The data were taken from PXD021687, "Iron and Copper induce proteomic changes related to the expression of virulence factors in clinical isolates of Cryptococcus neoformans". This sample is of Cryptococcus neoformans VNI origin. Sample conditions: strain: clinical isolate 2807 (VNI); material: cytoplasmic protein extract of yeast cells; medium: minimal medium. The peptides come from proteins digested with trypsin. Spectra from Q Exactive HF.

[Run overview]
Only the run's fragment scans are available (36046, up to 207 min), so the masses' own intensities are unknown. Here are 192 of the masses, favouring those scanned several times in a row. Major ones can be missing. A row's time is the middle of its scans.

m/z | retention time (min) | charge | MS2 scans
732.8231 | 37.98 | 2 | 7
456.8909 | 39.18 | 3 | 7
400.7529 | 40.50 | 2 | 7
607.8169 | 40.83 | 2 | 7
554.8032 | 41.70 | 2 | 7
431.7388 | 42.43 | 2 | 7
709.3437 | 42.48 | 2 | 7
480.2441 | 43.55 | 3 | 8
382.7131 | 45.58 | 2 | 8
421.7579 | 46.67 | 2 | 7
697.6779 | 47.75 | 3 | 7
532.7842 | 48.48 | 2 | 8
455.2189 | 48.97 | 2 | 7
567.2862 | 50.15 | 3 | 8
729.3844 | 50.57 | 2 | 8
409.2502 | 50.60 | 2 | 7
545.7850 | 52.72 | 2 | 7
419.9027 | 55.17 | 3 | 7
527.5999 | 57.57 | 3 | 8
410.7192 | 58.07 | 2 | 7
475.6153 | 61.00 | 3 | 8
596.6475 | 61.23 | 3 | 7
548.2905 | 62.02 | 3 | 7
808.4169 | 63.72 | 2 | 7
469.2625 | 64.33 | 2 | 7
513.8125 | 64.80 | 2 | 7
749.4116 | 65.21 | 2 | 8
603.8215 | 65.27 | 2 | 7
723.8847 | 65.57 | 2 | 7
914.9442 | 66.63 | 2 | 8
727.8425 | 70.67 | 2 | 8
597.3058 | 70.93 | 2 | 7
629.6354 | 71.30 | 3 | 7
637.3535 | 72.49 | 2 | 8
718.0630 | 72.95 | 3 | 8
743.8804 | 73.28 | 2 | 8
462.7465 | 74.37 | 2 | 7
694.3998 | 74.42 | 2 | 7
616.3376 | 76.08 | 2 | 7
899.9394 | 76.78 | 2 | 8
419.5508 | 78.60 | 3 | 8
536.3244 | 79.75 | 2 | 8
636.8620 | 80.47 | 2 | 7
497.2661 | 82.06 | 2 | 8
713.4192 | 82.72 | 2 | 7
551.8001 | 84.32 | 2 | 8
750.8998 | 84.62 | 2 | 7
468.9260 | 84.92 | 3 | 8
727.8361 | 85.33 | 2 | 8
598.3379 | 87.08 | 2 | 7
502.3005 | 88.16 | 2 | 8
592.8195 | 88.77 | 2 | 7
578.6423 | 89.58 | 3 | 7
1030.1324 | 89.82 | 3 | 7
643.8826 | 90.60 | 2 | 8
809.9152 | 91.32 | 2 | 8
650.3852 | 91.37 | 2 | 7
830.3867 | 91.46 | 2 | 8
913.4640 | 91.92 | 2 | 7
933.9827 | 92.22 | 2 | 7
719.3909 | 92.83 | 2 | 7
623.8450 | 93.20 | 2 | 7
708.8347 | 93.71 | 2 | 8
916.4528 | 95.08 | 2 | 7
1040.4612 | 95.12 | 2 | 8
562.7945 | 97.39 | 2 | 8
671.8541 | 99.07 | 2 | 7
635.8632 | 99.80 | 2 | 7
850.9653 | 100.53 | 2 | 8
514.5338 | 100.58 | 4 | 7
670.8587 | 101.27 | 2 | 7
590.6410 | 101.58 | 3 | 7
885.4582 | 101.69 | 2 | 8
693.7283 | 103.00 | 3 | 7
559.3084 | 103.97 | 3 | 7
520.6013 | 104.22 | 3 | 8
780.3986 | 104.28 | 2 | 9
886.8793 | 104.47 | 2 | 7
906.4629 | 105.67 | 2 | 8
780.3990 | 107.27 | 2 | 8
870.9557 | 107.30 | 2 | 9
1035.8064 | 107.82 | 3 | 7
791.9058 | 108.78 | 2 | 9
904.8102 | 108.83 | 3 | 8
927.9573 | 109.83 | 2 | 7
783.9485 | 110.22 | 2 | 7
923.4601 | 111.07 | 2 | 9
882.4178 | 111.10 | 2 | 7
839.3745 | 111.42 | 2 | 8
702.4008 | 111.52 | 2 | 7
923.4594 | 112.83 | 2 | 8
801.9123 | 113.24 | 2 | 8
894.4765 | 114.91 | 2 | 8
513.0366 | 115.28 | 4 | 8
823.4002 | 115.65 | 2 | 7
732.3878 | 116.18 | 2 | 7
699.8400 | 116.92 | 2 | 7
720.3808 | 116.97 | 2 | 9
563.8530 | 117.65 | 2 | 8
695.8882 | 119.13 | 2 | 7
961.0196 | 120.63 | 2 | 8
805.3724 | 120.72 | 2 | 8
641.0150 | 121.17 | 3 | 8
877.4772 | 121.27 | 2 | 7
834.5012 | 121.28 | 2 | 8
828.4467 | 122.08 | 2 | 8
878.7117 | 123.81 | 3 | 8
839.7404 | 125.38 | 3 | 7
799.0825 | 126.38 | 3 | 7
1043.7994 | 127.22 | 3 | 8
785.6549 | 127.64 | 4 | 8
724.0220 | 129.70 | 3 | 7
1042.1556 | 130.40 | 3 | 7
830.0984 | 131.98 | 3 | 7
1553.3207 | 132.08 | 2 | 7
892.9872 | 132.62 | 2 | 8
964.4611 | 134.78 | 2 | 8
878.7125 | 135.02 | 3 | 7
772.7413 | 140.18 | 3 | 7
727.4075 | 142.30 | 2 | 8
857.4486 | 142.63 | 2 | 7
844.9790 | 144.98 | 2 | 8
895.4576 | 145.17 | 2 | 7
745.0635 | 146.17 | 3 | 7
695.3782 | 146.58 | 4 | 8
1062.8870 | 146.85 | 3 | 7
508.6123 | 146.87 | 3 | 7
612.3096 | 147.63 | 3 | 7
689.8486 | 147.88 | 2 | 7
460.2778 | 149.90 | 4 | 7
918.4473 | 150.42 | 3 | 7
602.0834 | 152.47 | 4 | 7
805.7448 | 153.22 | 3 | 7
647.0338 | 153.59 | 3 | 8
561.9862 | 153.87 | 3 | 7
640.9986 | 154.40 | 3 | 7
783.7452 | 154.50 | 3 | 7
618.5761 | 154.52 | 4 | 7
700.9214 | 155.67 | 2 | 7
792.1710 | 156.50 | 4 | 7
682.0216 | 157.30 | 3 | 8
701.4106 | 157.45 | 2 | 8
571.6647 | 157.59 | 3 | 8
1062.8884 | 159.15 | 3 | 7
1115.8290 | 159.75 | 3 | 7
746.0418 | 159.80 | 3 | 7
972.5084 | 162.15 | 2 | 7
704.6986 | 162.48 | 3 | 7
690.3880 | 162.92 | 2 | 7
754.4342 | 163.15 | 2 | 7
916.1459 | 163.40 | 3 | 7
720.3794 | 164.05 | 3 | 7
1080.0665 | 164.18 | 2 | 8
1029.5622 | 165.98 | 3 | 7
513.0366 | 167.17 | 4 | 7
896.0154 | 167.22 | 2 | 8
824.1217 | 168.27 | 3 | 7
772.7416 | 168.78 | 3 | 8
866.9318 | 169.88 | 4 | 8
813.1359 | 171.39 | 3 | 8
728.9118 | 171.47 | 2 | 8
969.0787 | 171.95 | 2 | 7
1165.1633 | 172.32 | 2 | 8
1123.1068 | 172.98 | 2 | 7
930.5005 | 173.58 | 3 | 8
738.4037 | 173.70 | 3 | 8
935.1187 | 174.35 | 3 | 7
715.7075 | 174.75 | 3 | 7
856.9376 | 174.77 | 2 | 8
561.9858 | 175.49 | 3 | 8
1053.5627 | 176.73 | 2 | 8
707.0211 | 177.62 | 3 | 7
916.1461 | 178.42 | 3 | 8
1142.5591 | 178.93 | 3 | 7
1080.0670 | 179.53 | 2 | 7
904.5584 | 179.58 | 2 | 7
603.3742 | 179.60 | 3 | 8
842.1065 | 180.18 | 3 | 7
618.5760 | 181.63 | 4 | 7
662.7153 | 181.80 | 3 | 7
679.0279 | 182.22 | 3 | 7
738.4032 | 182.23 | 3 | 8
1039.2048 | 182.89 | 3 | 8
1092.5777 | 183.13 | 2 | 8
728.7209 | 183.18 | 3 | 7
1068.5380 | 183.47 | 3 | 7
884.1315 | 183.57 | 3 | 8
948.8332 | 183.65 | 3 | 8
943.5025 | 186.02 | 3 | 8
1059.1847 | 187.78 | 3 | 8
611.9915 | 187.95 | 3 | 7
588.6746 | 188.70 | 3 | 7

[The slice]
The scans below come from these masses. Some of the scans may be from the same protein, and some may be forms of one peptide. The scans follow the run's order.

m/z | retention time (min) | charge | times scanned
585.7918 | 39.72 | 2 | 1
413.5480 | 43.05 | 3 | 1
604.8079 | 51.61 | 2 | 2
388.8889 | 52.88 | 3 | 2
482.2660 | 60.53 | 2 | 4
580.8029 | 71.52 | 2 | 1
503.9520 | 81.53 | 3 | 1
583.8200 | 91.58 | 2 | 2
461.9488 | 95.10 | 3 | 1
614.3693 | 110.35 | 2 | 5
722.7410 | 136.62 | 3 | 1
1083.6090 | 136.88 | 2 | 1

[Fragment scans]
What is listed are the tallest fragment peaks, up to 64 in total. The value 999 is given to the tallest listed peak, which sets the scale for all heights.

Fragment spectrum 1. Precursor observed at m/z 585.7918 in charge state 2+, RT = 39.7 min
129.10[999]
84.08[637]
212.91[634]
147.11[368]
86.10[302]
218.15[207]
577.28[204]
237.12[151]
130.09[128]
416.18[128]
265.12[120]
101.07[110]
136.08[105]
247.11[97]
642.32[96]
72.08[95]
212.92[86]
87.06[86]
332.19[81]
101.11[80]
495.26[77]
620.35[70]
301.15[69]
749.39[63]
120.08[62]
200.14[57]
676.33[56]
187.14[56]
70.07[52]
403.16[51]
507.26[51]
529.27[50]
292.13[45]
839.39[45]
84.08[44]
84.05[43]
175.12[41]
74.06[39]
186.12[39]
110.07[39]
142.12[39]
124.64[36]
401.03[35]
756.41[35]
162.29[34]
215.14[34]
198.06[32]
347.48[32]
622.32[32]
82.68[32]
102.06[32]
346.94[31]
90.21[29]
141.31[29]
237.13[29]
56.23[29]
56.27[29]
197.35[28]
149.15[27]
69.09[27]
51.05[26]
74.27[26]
Candidate: KGDDLFYNAK (99%)
Source protein: Chaperone regulator (CNAG_03944, J9VLJ8)
Annotation: immonium K-NH3 = 84.08, immonium L/I = 86.10, immonium N = 87.06, a1 = 101.11, immonium F = 120.08, y1-H2O = 129.10, y1-NH3 = 130.09, immonium Y = 136.08, y1 = 147.11, b2 = 186.12, y2-H2O = 200.14, y2 = 218.15, b3 = 301.15, y3 = 332.19, b4 = 416.18, y4 = 495.26, b5 = 529.27, prec-NH3++ = 577.28, y5 = 642.32, b6 = 676.33, b7 = 839.39

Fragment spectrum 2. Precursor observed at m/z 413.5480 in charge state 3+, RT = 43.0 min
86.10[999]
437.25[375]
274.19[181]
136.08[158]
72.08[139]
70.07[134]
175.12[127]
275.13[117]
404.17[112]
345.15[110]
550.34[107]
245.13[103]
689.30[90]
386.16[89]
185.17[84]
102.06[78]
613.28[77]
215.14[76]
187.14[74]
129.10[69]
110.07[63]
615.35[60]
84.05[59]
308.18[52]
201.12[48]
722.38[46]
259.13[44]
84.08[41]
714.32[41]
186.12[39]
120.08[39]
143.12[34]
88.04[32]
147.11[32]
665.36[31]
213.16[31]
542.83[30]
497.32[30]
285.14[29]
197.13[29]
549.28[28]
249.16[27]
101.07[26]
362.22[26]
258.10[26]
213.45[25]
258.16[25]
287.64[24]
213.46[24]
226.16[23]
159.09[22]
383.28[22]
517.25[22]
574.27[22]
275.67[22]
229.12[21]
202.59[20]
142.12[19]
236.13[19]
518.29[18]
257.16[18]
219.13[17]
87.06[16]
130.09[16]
Candidate: HHELGDLYVR (99%)
Source protein: Chaperone regulator (CNAG_03944, J9VLJ8)
Annotation: immonium V = 72.08, immonium E-H2O = 84.05, immonium L/I = 86.10, immonium D = 88.04, immonium E = 102.06, immonium H = 110.07, immonium Y = 136.08, y1 = 175.12, internal DL-CO = 201.12, b3++ = 202.59, y3++ = 219.13, internal DL = 229.12, y2-NH3 = 257.16, b4++ = 259.13, y2 = 274.19, b2 = 275.13, y4++ = 275.67, b5++ = 287.64, b6++ = 345.15, b3-H2O = 386.16, b3 = 404.17, y3 = 437.25, b4 = 517.25, y4 = 550.34, b5 = 574.27, y5 = 665.36, b6 = 689.30, y6 = 722.38

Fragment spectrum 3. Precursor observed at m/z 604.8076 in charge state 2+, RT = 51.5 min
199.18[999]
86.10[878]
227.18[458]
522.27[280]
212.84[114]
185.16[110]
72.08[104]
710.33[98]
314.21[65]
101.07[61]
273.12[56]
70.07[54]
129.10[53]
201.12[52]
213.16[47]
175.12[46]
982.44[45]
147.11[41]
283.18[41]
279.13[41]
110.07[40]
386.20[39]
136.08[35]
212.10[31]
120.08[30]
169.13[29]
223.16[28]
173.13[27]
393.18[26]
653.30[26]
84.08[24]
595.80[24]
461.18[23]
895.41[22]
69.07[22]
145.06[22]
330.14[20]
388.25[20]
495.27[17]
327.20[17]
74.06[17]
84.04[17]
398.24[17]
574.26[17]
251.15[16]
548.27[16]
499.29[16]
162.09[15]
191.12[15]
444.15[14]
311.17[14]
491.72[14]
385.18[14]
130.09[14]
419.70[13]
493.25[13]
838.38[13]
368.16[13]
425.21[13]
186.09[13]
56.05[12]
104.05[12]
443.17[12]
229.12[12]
Candidate: IISGQGMPSYR (99%)
Source protein: Chaperone regulator (CNAG_03944, J9VLJ8)
Annotation: immonium P = 70.07, immonium Q-NH3 = 84.04, immonium L/I = 86.10, immonium Q = 101.07, immonium M = 104.05, immonium Y = 136.08, internal SG = 145.06, internal IS-CO = 173.13, y1 = 175.12, internal GQ = 186.09, a2 = 199.18, internal IS = 201.12, b2 = 227.18, internal SGQ = 273.12, b3 = 314.21, internal SGQG = 330.14, internal ISGQ = 386.20, y7++ = 419.70, y3 = 425.21, y9++ = 491.72, b5 = 499.29, y4 = 522.27, y10++ = 548.27, prec-H2O++ = 595.80, y5 = 653.30, y6 = 710.33, y7 = 838.38, y8 = 895.41, y9 = 982.44

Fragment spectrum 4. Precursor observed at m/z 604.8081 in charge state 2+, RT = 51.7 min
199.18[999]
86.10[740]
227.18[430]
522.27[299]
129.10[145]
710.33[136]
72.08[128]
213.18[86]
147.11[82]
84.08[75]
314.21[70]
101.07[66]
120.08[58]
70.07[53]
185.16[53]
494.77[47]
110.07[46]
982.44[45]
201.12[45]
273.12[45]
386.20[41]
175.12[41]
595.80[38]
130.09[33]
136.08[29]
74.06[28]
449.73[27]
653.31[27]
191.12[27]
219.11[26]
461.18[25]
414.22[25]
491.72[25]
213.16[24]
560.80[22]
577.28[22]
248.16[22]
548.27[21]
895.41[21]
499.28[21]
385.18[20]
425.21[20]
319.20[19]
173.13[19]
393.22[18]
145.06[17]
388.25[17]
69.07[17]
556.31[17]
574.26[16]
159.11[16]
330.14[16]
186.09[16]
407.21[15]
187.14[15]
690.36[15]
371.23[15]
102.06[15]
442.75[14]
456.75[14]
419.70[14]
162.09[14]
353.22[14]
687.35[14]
Same precursor as scan 3 and at about the same time. The peaks in common include that scan's y4, y5, y6, y7++, y8, y9, y9++ and y10++.
Candidate: IISGQGMPSYR (99%)
Source protein: Chaperone regulator (CNAG_03944, J9VLJ8)
Annotation: immonium P = 70.07, immonium L/I = 86.10, immonium Q = 101.07, immonium Y = 136.08, internal SG = 145.06, internal IS-CO = 173.13, y1 = 175.12, internal GQ = 186.09, a2 = 199.18, internal IS = 201.12, b2 = 227.18, internal SGQ = 273.12, b3 = 314.21, internal SGQG = 330.14, b4-H2O = 353.22, b4 = 371.23, internal ISGQ = 386.20, y7++ = 419.70, y3 = 425.21, y9++ = 491.72, b5 = 499.28, y4 = 522.27, y10++ = 548.27, b6 = 556.31, prec-H2O++ = 595.80, y5 = 653.31, b7 = 687.35, y6 = 710.33, y8 = 895.41, y9 = 982.44

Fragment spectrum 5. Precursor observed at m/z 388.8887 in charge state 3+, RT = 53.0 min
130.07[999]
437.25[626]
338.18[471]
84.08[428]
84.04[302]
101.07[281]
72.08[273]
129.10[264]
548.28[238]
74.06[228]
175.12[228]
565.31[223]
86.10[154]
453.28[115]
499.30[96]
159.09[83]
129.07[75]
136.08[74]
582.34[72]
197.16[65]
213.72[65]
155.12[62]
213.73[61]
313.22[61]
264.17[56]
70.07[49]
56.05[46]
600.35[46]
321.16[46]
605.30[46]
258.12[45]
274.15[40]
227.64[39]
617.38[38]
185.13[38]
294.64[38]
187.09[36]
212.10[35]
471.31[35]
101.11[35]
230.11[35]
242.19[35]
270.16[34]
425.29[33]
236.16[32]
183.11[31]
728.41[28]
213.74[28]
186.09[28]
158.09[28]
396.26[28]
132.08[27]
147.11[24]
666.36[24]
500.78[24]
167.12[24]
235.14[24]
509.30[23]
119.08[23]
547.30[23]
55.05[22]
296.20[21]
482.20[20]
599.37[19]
Candidate: KIAWTQVYR (99%)
Source protein: Large subunit ribosomal protein L24e (CNAG_03283, J9VQI0)
Annotation: immonium V = 72.08, immonium T = 74.06, immonium Q-NH3 = 84.04, immonium K-NH3 = 84.08, immonium L/I = 86.10, immonium Q = 101.07, a1 = 101.11, immonium Y = 136.08, y1-NH3 = 158.09, immonium W = 159.09, y1 = 175.12, internal IA = 185.13, internal TQ-H2O = 212.10, internal TQ = 230.11, b2 = 242.19, internal AW = 258.12, b3-NH3 = 296.20, b3 = 313.22, y2-NH3 = 321.16, y2 = 338.18, y3 = 437.25, a4 = 471.31, b4 = 499.30, y4-H2O = 547.30, y4-NH3 = 548.28, y4 = 565.31, b5-H2O = 582.34, b5 = 600.35, y5 = 666.36, b6 = 728.41

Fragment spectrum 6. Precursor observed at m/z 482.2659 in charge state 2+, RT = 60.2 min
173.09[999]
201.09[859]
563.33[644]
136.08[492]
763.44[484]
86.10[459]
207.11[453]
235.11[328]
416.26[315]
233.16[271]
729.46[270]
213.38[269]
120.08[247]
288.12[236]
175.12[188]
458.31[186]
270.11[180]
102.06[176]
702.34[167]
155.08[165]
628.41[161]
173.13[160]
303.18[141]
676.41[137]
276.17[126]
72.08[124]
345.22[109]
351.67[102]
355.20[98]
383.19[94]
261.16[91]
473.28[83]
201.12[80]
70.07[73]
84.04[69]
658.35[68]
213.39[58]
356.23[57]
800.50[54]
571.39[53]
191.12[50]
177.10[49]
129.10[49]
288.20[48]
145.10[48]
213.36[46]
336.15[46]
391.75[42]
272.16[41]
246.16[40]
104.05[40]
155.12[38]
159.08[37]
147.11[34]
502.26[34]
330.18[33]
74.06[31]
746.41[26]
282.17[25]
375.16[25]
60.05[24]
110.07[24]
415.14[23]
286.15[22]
Candidate: AESLFLQR (99%)
Source protein: Large subunit ribosomal protein L24e (CNAG_03283, J9VQI0)
Annotation: immonium S = 60.05, immonium E-H2O = 84.04, immonium L/I = 86.10, immonium E = 102.06, immonium F = 120.08, a2 = 173.09, internal SL-CO = 173.13, y1 = 175.12, b2 = 201.09, internal SL = 201.12, internal LF-CO = 233.16, internal LF = 261.16, b3-H2O = 270.11, y4++ = 282.17, y2-NH3 = 286.15, b3 = 288.12, y2 = 303.18, b4-H2O = 383.19, y3 = 416.26, y4 = 563.33, y5 = 676.41, y6 = 763.44

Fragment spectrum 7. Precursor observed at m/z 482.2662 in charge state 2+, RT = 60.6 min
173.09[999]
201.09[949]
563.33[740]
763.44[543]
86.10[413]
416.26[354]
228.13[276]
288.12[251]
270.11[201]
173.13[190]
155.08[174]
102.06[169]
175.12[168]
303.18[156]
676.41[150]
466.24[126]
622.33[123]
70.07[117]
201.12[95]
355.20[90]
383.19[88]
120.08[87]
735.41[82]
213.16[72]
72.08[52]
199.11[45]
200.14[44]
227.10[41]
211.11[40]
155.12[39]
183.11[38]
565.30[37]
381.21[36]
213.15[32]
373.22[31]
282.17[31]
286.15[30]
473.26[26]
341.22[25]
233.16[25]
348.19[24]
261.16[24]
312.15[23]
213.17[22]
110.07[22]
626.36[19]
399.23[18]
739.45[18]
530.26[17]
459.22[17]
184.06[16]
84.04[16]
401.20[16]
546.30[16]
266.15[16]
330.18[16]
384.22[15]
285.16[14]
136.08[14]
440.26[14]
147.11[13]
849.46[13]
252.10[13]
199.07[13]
Same precursor as scan 6 and at about the same time. The peaks in common include that scan's b3, y1, y2, y3, y4, y4++, y5 and y6.
Candidate: AESLFLQR (99%)
Source protein: Large subunit ribosomal protein L24e (CNAG_03283, J9VQI0)
Annotation: immonium E-H2O = 84.04, immonium L/I = 86.10, immonium E = 102.06, immonium F = 120.08, a2 = 173.09, internal SL-CO = 173.13, y1 = 175.12, internal SL-H2O = 183.11, b2 = 201.09, internal SL = 201.12, internal LF-CO = 233.16, internal LF = 261.16, b3-H2O = 270.11, y4++ = 282.17, y2-NH3 = 286.15, b3 = 288.12, y2 = 303.18, internal SLF-H2O = 330.18, internal SLF = 348.19, y6-H2O++ = 373.22, b4-H2O = 383.19, y3-NH3 = 399.23, b4 = 401.20, y3 = 416.26, prec-H2O++ = 473.26, b5-H2O = 530.26, y4-NH3 = 546.30, y4 = 563.33, y5 = 676.41, y6 = 763.44

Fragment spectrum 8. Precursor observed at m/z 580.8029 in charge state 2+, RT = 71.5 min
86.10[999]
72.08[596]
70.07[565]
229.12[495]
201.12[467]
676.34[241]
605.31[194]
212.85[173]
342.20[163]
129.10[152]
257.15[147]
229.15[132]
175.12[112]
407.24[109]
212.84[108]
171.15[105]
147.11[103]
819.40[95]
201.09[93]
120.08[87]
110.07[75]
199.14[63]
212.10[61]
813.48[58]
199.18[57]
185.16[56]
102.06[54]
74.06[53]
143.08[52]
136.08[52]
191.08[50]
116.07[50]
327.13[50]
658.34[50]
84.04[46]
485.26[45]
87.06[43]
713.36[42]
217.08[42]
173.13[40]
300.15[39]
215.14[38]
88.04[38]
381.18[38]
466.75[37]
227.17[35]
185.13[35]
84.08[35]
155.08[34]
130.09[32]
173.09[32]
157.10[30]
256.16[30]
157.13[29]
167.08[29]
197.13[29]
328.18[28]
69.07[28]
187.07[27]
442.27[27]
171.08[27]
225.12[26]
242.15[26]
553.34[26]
Candidate: none found

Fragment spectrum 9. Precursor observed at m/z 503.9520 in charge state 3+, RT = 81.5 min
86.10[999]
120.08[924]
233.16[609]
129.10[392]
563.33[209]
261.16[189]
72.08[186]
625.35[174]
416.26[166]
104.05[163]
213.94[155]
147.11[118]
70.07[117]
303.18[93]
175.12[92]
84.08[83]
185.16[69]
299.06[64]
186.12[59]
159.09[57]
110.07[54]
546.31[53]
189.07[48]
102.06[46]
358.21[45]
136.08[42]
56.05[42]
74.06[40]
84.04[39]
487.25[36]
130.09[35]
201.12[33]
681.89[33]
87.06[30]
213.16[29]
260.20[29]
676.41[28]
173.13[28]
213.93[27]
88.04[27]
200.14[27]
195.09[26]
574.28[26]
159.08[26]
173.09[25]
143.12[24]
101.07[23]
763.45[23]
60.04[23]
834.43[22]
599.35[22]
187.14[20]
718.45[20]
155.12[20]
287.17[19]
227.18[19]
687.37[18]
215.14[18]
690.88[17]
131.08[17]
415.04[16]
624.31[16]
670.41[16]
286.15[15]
Against scan 7, this peptide measures about 546.32 Da heavier. The peaks in common include scan 7's y1, y2, y3, y4, y5 and y6. Moved by the same mass: scan 7's b3 to 834.43 (b8 here).
Candidate: FLSAKAESLFLQR (99%)
Source protein: Large subunit ribosomal protein L24e (CNAG_03283, J9VQI0)
Annotation: immonium S = 60.04, immonium E-H2O = 84.04, immonium K-NH3 = 84.08, immonium L/I = 86.10, immonium Q = 101.07, immonium E = 102.06, immonium F = 120.08, internal SA-CO = 131.08, internal SA = 159.08, internal LS-CO = 173.13, y1 = 175.12, internal AK = 200.14, internal LS = 201.12, a2 = 233.16, b2 = 261.16, y2-NH3 = 286.15, internal SAK = 287.17, y2 = 303.18, internal SAKA = 358.21, y3 = 416.26, y9++ = 546.31, y4 = 563.33, y11++ = 625.35, y5 = 676.41, y12++ = 681.89, y6 = 763.45, b8 = 834.43

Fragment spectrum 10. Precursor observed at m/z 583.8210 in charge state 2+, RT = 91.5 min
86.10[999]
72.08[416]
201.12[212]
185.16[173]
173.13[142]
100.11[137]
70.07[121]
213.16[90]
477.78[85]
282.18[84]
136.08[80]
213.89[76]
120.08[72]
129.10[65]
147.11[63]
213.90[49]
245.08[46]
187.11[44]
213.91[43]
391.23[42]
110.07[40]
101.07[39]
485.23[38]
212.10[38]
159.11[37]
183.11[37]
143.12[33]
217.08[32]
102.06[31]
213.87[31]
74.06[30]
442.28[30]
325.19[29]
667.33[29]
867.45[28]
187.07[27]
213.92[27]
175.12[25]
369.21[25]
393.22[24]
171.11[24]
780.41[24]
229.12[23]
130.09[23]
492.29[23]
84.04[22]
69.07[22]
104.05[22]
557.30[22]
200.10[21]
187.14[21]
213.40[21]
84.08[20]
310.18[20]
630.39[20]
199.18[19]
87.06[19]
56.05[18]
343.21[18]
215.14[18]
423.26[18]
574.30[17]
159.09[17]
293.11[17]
Candidate: ISVSLEDLYK (99%)
Source protein: Chaperone regulator (CNAG_03944, J9VLJ8)
Annotation: immonium V = 72.08, immonium E-H2O = 84.04, immonium K-NH3 = 84.08, immonium L/I = 86.10, immonium E = 102.06, y1-H2O = 129.10, y1-NH3 = 130.09, immonium Y = 136.08, y1 = 147.11, internal SV-CO = 159.11, a2 = 173.13, b2-H2O = 183.11, internal SV = 187.11, b2 = 201.12, internal ED-CO = 217.08, internal DL = 229.12, internal ED = 245.08, b3-H2O = 282.18, y2 = 310.18, b4-H2O = 369.21, y3 = 423.26, y5 = 667.33, y6 = 780.41, y7 = 867.45

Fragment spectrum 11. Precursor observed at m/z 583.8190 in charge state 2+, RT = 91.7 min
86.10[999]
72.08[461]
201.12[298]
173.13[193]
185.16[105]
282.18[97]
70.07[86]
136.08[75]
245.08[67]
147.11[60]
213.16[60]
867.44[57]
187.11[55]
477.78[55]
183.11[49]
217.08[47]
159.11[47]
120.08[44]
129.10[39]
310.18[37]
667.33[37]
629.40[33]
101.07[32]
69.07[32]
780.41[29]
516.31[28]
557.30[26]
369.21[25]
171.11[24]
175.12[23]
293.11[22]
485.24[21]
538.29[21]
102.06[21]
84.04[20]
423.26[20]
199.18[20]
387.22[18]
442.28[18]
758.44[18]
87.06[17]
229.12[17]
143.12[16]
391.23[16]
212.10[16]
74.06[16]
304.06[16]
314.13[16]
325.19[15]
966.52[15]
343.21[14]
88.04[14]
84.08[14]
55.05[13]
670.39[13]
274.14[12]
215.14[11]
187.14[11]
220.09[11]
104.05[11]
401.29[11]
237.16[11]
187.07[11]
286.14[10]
Same precursor as scan 10 and at about the same time. Shared peaks include that scan's b2, y1, y2, y3, y5, y6 and y7.
Candidate: ISVSLEDLYK (99%)
Source protein: Chaperone regulator (CNAG_03944, J9VLJ8)
Annotation: immonium V = 72.08, immonium E-H2O = 84.04, immonium K-NH3 = 84.08, immonium L/I = 86.10, immonium D = 88.04, immonium E = 102.06, y1-H2O = 129.10, immonium Y = 136.08, y1 = 147.11, internal SV-CO = 159.11, a2 = 173.13, b2-H2O = 183.11, internal SV = 187.11, b2 = 201.12, internal ED-CO = 217.08, internal DL = 229.12, internal ED = 245.08, internal SVS = 274.14, b3-H2O = 282.18, y2 = 310.18, b4-H2O = 369.21, b4 = 387.22, y3 = 423.26, y4 = 538.29, y5 = 667.33, y6 = 780.41, y7 = 867.44, y8 = 966.52

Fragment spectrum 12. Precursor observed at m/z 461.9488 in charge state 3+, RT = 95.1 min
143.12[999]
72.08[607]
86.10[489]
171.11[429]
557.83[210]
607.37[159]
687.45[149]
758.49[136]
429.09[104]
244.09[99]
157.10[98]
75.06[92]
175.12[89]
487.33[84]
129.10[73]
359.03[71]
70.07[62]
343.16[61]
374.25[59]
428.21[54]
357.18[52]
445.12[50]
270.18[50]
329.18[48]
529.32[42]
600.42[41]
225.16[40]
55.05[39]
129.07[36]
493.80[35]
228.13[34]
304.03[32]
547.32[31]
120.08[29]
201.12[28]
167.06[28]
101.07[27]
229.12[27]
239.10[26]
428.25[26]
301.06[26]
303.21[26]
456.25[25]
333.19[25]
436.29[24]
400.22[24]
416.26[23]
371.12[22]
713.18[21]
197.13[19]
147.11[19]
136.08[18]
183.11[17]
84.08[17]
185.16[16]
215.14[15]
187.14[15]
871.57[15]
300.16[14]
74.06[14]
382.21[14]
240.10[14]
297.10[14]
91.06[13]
Candidate: GIVGADLASILAKR (99%)
Source protein: Large subunit ribosomal protein L24e (CNAG_03283, J9VQI0)
Annotation: immonium V = 72.08, immonium K-NH3 = 84.08, immonium L/I = 86.10, internal GA-CO = 101.07, internal GA = 129.07, internal VG-CO = 129.10, a2 = 143.12, internal VG = 157.10, b2 = 171.11, y1 = 175.12, internal SI-H2O = 183.11, internal SI = 201.12, internal VGA = 228.13, internal DL = 229.12, internal GAD = 244.09, b3 = 270.18, internal ADL = 300.16, y2 = 303.21, internal VGAD = 343.16, internal GADL = 357.18, y3 = 374.25, y8++ = 436.29, y4 = 487.33, y9++ = 493.80, y10++ = 529.32, y11++ = 557.83, y5 = 600.42, y12++ = 607.37, y6 = 687.45, y7 = 758.49, y8 = 871.57

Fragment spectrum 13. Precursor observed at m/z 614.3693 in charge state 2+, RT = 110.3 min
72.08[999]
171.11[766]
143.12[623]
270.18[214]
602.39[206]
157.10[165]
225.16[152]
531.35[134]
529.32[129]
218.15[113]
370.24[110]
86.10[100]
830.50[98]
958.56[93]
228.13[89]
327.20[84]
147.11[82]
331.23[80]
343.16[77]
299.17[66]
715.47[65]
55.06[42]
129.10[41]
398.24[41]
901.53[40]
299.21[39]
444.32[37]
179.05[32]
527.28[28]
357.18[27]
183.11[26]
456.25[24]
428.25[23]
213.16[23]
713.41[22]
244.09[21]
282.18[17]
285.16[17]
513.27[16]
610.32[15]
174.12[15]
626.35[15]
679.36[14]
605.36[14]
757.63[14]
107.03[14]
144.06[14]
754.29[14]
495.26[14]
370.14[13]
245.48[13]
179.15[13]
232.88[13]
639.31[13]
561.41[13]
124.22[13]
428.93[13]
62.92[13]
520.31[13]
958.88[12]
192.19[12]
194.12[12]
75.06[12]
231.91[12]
Compared with scan 12, the neutral mass is about 156.10 Da lighter. Shared peaks include scan 12's b2 and b3. Shifted by that mass: that scan's y2 to 147.11 (y1 here), y3 to 218.15 (y2 here), y4 to 331.23 (y3 here), y5 to 444.32 (y4 here), y6 to 531.35 (y5 here).
Candidate: GIVGADLASILAK (99%)
Source protein: Large subunit ribosomal protein L24e (CNAG_03283, J9VQI0)
Annotation: immonium V = 72.08, immonium L/I = 86.10, y1-H2O = 129.10, a2 = 143.12, y1 = 147.11, internal VG = 157.10, b2 = 171.11, internal IV = 213.16, y2 = 218.15, internal VGA = 228.13, internal GAD = 244.09, b3 = 270.18, a4 = 299.21, b4 = 327.20, y3 = 331.23, internal VGAD = 343.16, internal GADL = 357.18, a5 = 370.24, b5 = 398.24, y4 = 444.32, b6-H2O = 495.26, b6 = 513.27, y11-H2O++ = 520.31, y11++ = 529.32, y5 = 531.35, y6 = 602.39, prec-H2O++ = 605.36, b7 = 626.35, y7 = 715.47, y8 = 830.50, y9 = 901.53, y10 = 958.56

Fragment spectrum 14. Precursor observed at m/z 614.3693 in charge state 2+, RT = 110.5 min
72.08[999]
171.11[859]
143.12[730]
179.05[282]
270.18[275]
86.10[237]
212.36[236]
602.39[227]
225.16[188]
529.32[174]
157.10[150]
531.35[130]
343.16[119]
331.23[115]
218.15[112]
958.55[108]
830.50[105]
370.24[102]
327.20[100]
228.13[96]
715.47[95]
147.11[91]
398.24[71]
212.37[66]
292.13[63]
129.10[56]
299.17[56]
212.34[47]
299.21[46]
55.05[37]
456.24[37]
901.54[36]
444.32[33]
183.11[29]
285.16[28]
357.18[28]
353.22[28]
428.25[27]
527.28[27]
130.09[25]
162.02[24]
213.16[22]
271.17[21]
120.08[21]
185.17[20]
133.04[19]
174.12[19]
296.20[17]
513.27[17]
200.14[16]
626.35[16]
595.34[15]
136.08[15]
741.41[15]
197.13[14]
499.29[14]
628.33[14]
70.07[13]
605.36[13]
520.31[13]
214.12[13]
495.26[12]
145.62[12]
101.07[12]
The same precursor as scan 13 and at about the same time. Shared peaks include that scan's y4, y5, y6, y7, y8, y9, y10 and y11++.
Candidate: GIVGADLASILAK (99%)
Source protein: Large subunit ribosomal protein L24e (CNAG_03283, J9VQI0)
Annotation: immonium V = 72.08, immonium L/I = 86.10, y1-H2O = 129.10, y1-NH3 = 130.09, a2 = 143.12, y1 = 147.11, internal VG = 157.10, b2 = 171.11, internal IV-CO = 185.17, y2-H2O = 200.14, internal IV = 213.16, y2 = 218.15, internal VGA = 228.13, b3 = 270.18, a4 = 299.21, b4 = 327.20, y3 = 331.23, internal VGAD = 343.16, internal GADL = 357.18, a5 = 370.24, b5 = 398.24, y4 = 444.32, b6-H2O = 495.26, b6 = 513.27, y11-H2O++ = 520.31, y11++ = 529.32, y5 = 531.35, y6 = 602.39, prec-H2O++ = 605.36, b7 = 626.35, y7 = 715.47, y8 = 830.50, y9 = 901.54, y10 = 958.55

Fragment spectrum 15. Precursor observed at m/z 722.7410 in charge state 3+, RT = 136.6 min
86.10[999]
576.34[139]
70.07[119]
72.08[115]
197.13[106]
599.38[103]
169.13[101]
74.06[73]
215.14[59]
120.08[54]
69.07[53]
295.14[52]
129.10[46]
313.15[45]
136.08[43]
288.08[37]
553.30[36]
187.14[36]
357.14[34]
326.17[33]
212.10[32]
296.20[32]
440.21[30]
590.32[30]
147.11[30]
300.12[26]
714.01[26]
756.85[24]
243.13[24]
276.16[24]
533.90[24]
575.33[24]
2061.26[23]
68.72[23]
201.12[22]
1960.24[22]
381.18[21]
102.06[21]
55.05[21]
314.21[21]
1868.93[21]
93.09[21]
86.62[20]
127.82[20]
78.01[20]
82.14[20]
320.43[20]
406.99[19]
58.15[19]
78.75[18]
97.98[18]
Candidate: LTVEFPNTIPVENIPLLEK (90%)
Source protein: Chaperone regulator (CNAG_03944, J9VLJ8)
Annotation: immonium P = 70.07, immonium V = 72.08, y1++ = 74.06, immonium L/I = 86.10, immonium E = 102.06, immonium F = 120.08, y1-H2O = 129.10, y1 = 147.11, a2 = 187.14, b2-H2O = 197.13, internal TV = 201.12, internal PN = 212.10, b2 = 215.14, internal LE = 243.13, y2 = 276.16, internal PNT-H2O = 295.14, b3-H2O = 296.20, internal PNT = 313.15, b3 = 314.21, internal PVE = 326.17, internal PVEN = 440.21, internal PVENI = 553.30, y10++ = 576.34, b5 = 590.32, y5 = 599.38

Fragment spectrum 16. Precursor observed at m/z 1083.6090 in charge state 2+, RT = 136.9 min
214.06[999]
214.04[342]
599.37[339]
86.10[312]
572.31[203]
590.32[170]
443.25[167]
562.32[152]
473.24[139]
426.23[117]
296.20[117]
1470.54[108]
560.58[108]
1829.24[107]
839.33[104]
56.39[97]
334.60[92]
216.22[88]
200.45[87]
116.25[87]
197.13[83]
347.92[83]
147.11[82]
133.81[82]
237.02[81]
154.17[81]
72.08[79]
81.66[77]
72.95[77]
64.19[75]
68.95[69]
Same neutral mass as scan 15, in a different charge state and at about the same time. The peaks in common include that scan's b5, y1 and y5.
Candidate: LTVEFPNTIPVENIPLLEK (60%)
Source protein: Chaperone regulator (CNAG_03944, J9VLJ8), if the peptide is right
Annotation: immonium V = 72.08, immonium L/I = 86.10, y1 = 147.11, b2-H2O = 197.13, b3-H2O = 296.20, internal PNTI = 426.23, b4 = 443.25, internal VEFP = 473.24, a5 = 562.32, b5-H2O = 572.31, b5 = 590.32, y5 = 599.37

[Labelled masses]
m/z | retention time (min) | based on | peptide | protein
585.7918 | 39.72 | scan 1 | KGDDLFYNAK | Chaperone regulator (J9VLJ8)
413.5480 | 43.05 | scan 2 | HHELGDLYVR | Chaperone regulator (J9VLJ8)
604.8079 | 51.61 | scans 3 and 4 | IISGQGMPSYR | Chaperone regulator (J9VLJ8)
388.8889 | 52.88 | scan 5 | KIAWTQVYR | Large subunit ribosomal protein L24e (J9VQI0)
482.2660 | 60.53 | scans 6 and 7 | AESLFLQR | Large subunit ribosomal protein L24e (J9VQI0)
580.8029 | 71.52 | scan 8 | unknown | -
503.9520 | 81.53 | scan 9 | FLSAKAESLFLQR | Large subunit ribosomal protein L24e (J9VQI0)
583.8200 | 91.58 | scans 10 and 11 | ISVSLEDLYK | Chaperone regulator (J9VLJ8)
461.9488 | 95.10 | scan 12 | GIVGADLASILAKR | Large subunit ribosomal protein L24e (J9VQI0)
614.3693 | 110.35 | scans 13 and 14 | GIVGADLASILAK | Large subunit ribosomal protein L24e (J9VQI0)
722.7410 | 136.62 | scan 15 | LTVEFPNTIPVENIPLLEK | Chaperone regulator (J9VLJ8)
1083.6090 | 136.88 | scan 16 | LTVEFPNTIPVENIPLLEK (uncertain) | Chaperone regulator (J9VLJ8), if the peptide is right

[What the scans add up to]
- Scans 1, 2, 3, 4, 10, 11 and 15: 5 peptides of Chaperone regulator (CNAG_03944, J9VLJ8). These scans cover residues 117-126, 259-268 and 307-346 of its 403 residues. Scan 16 may belong here too.
- Scans 5, 6, 7, 9, 12, 13 and 14: 5 peptides of Large subunit ribosomal protein L24e (CNAG_03283, J9VQI0). These scans cover residues 31-43, 48-56 and 81-94 of its 150 residues.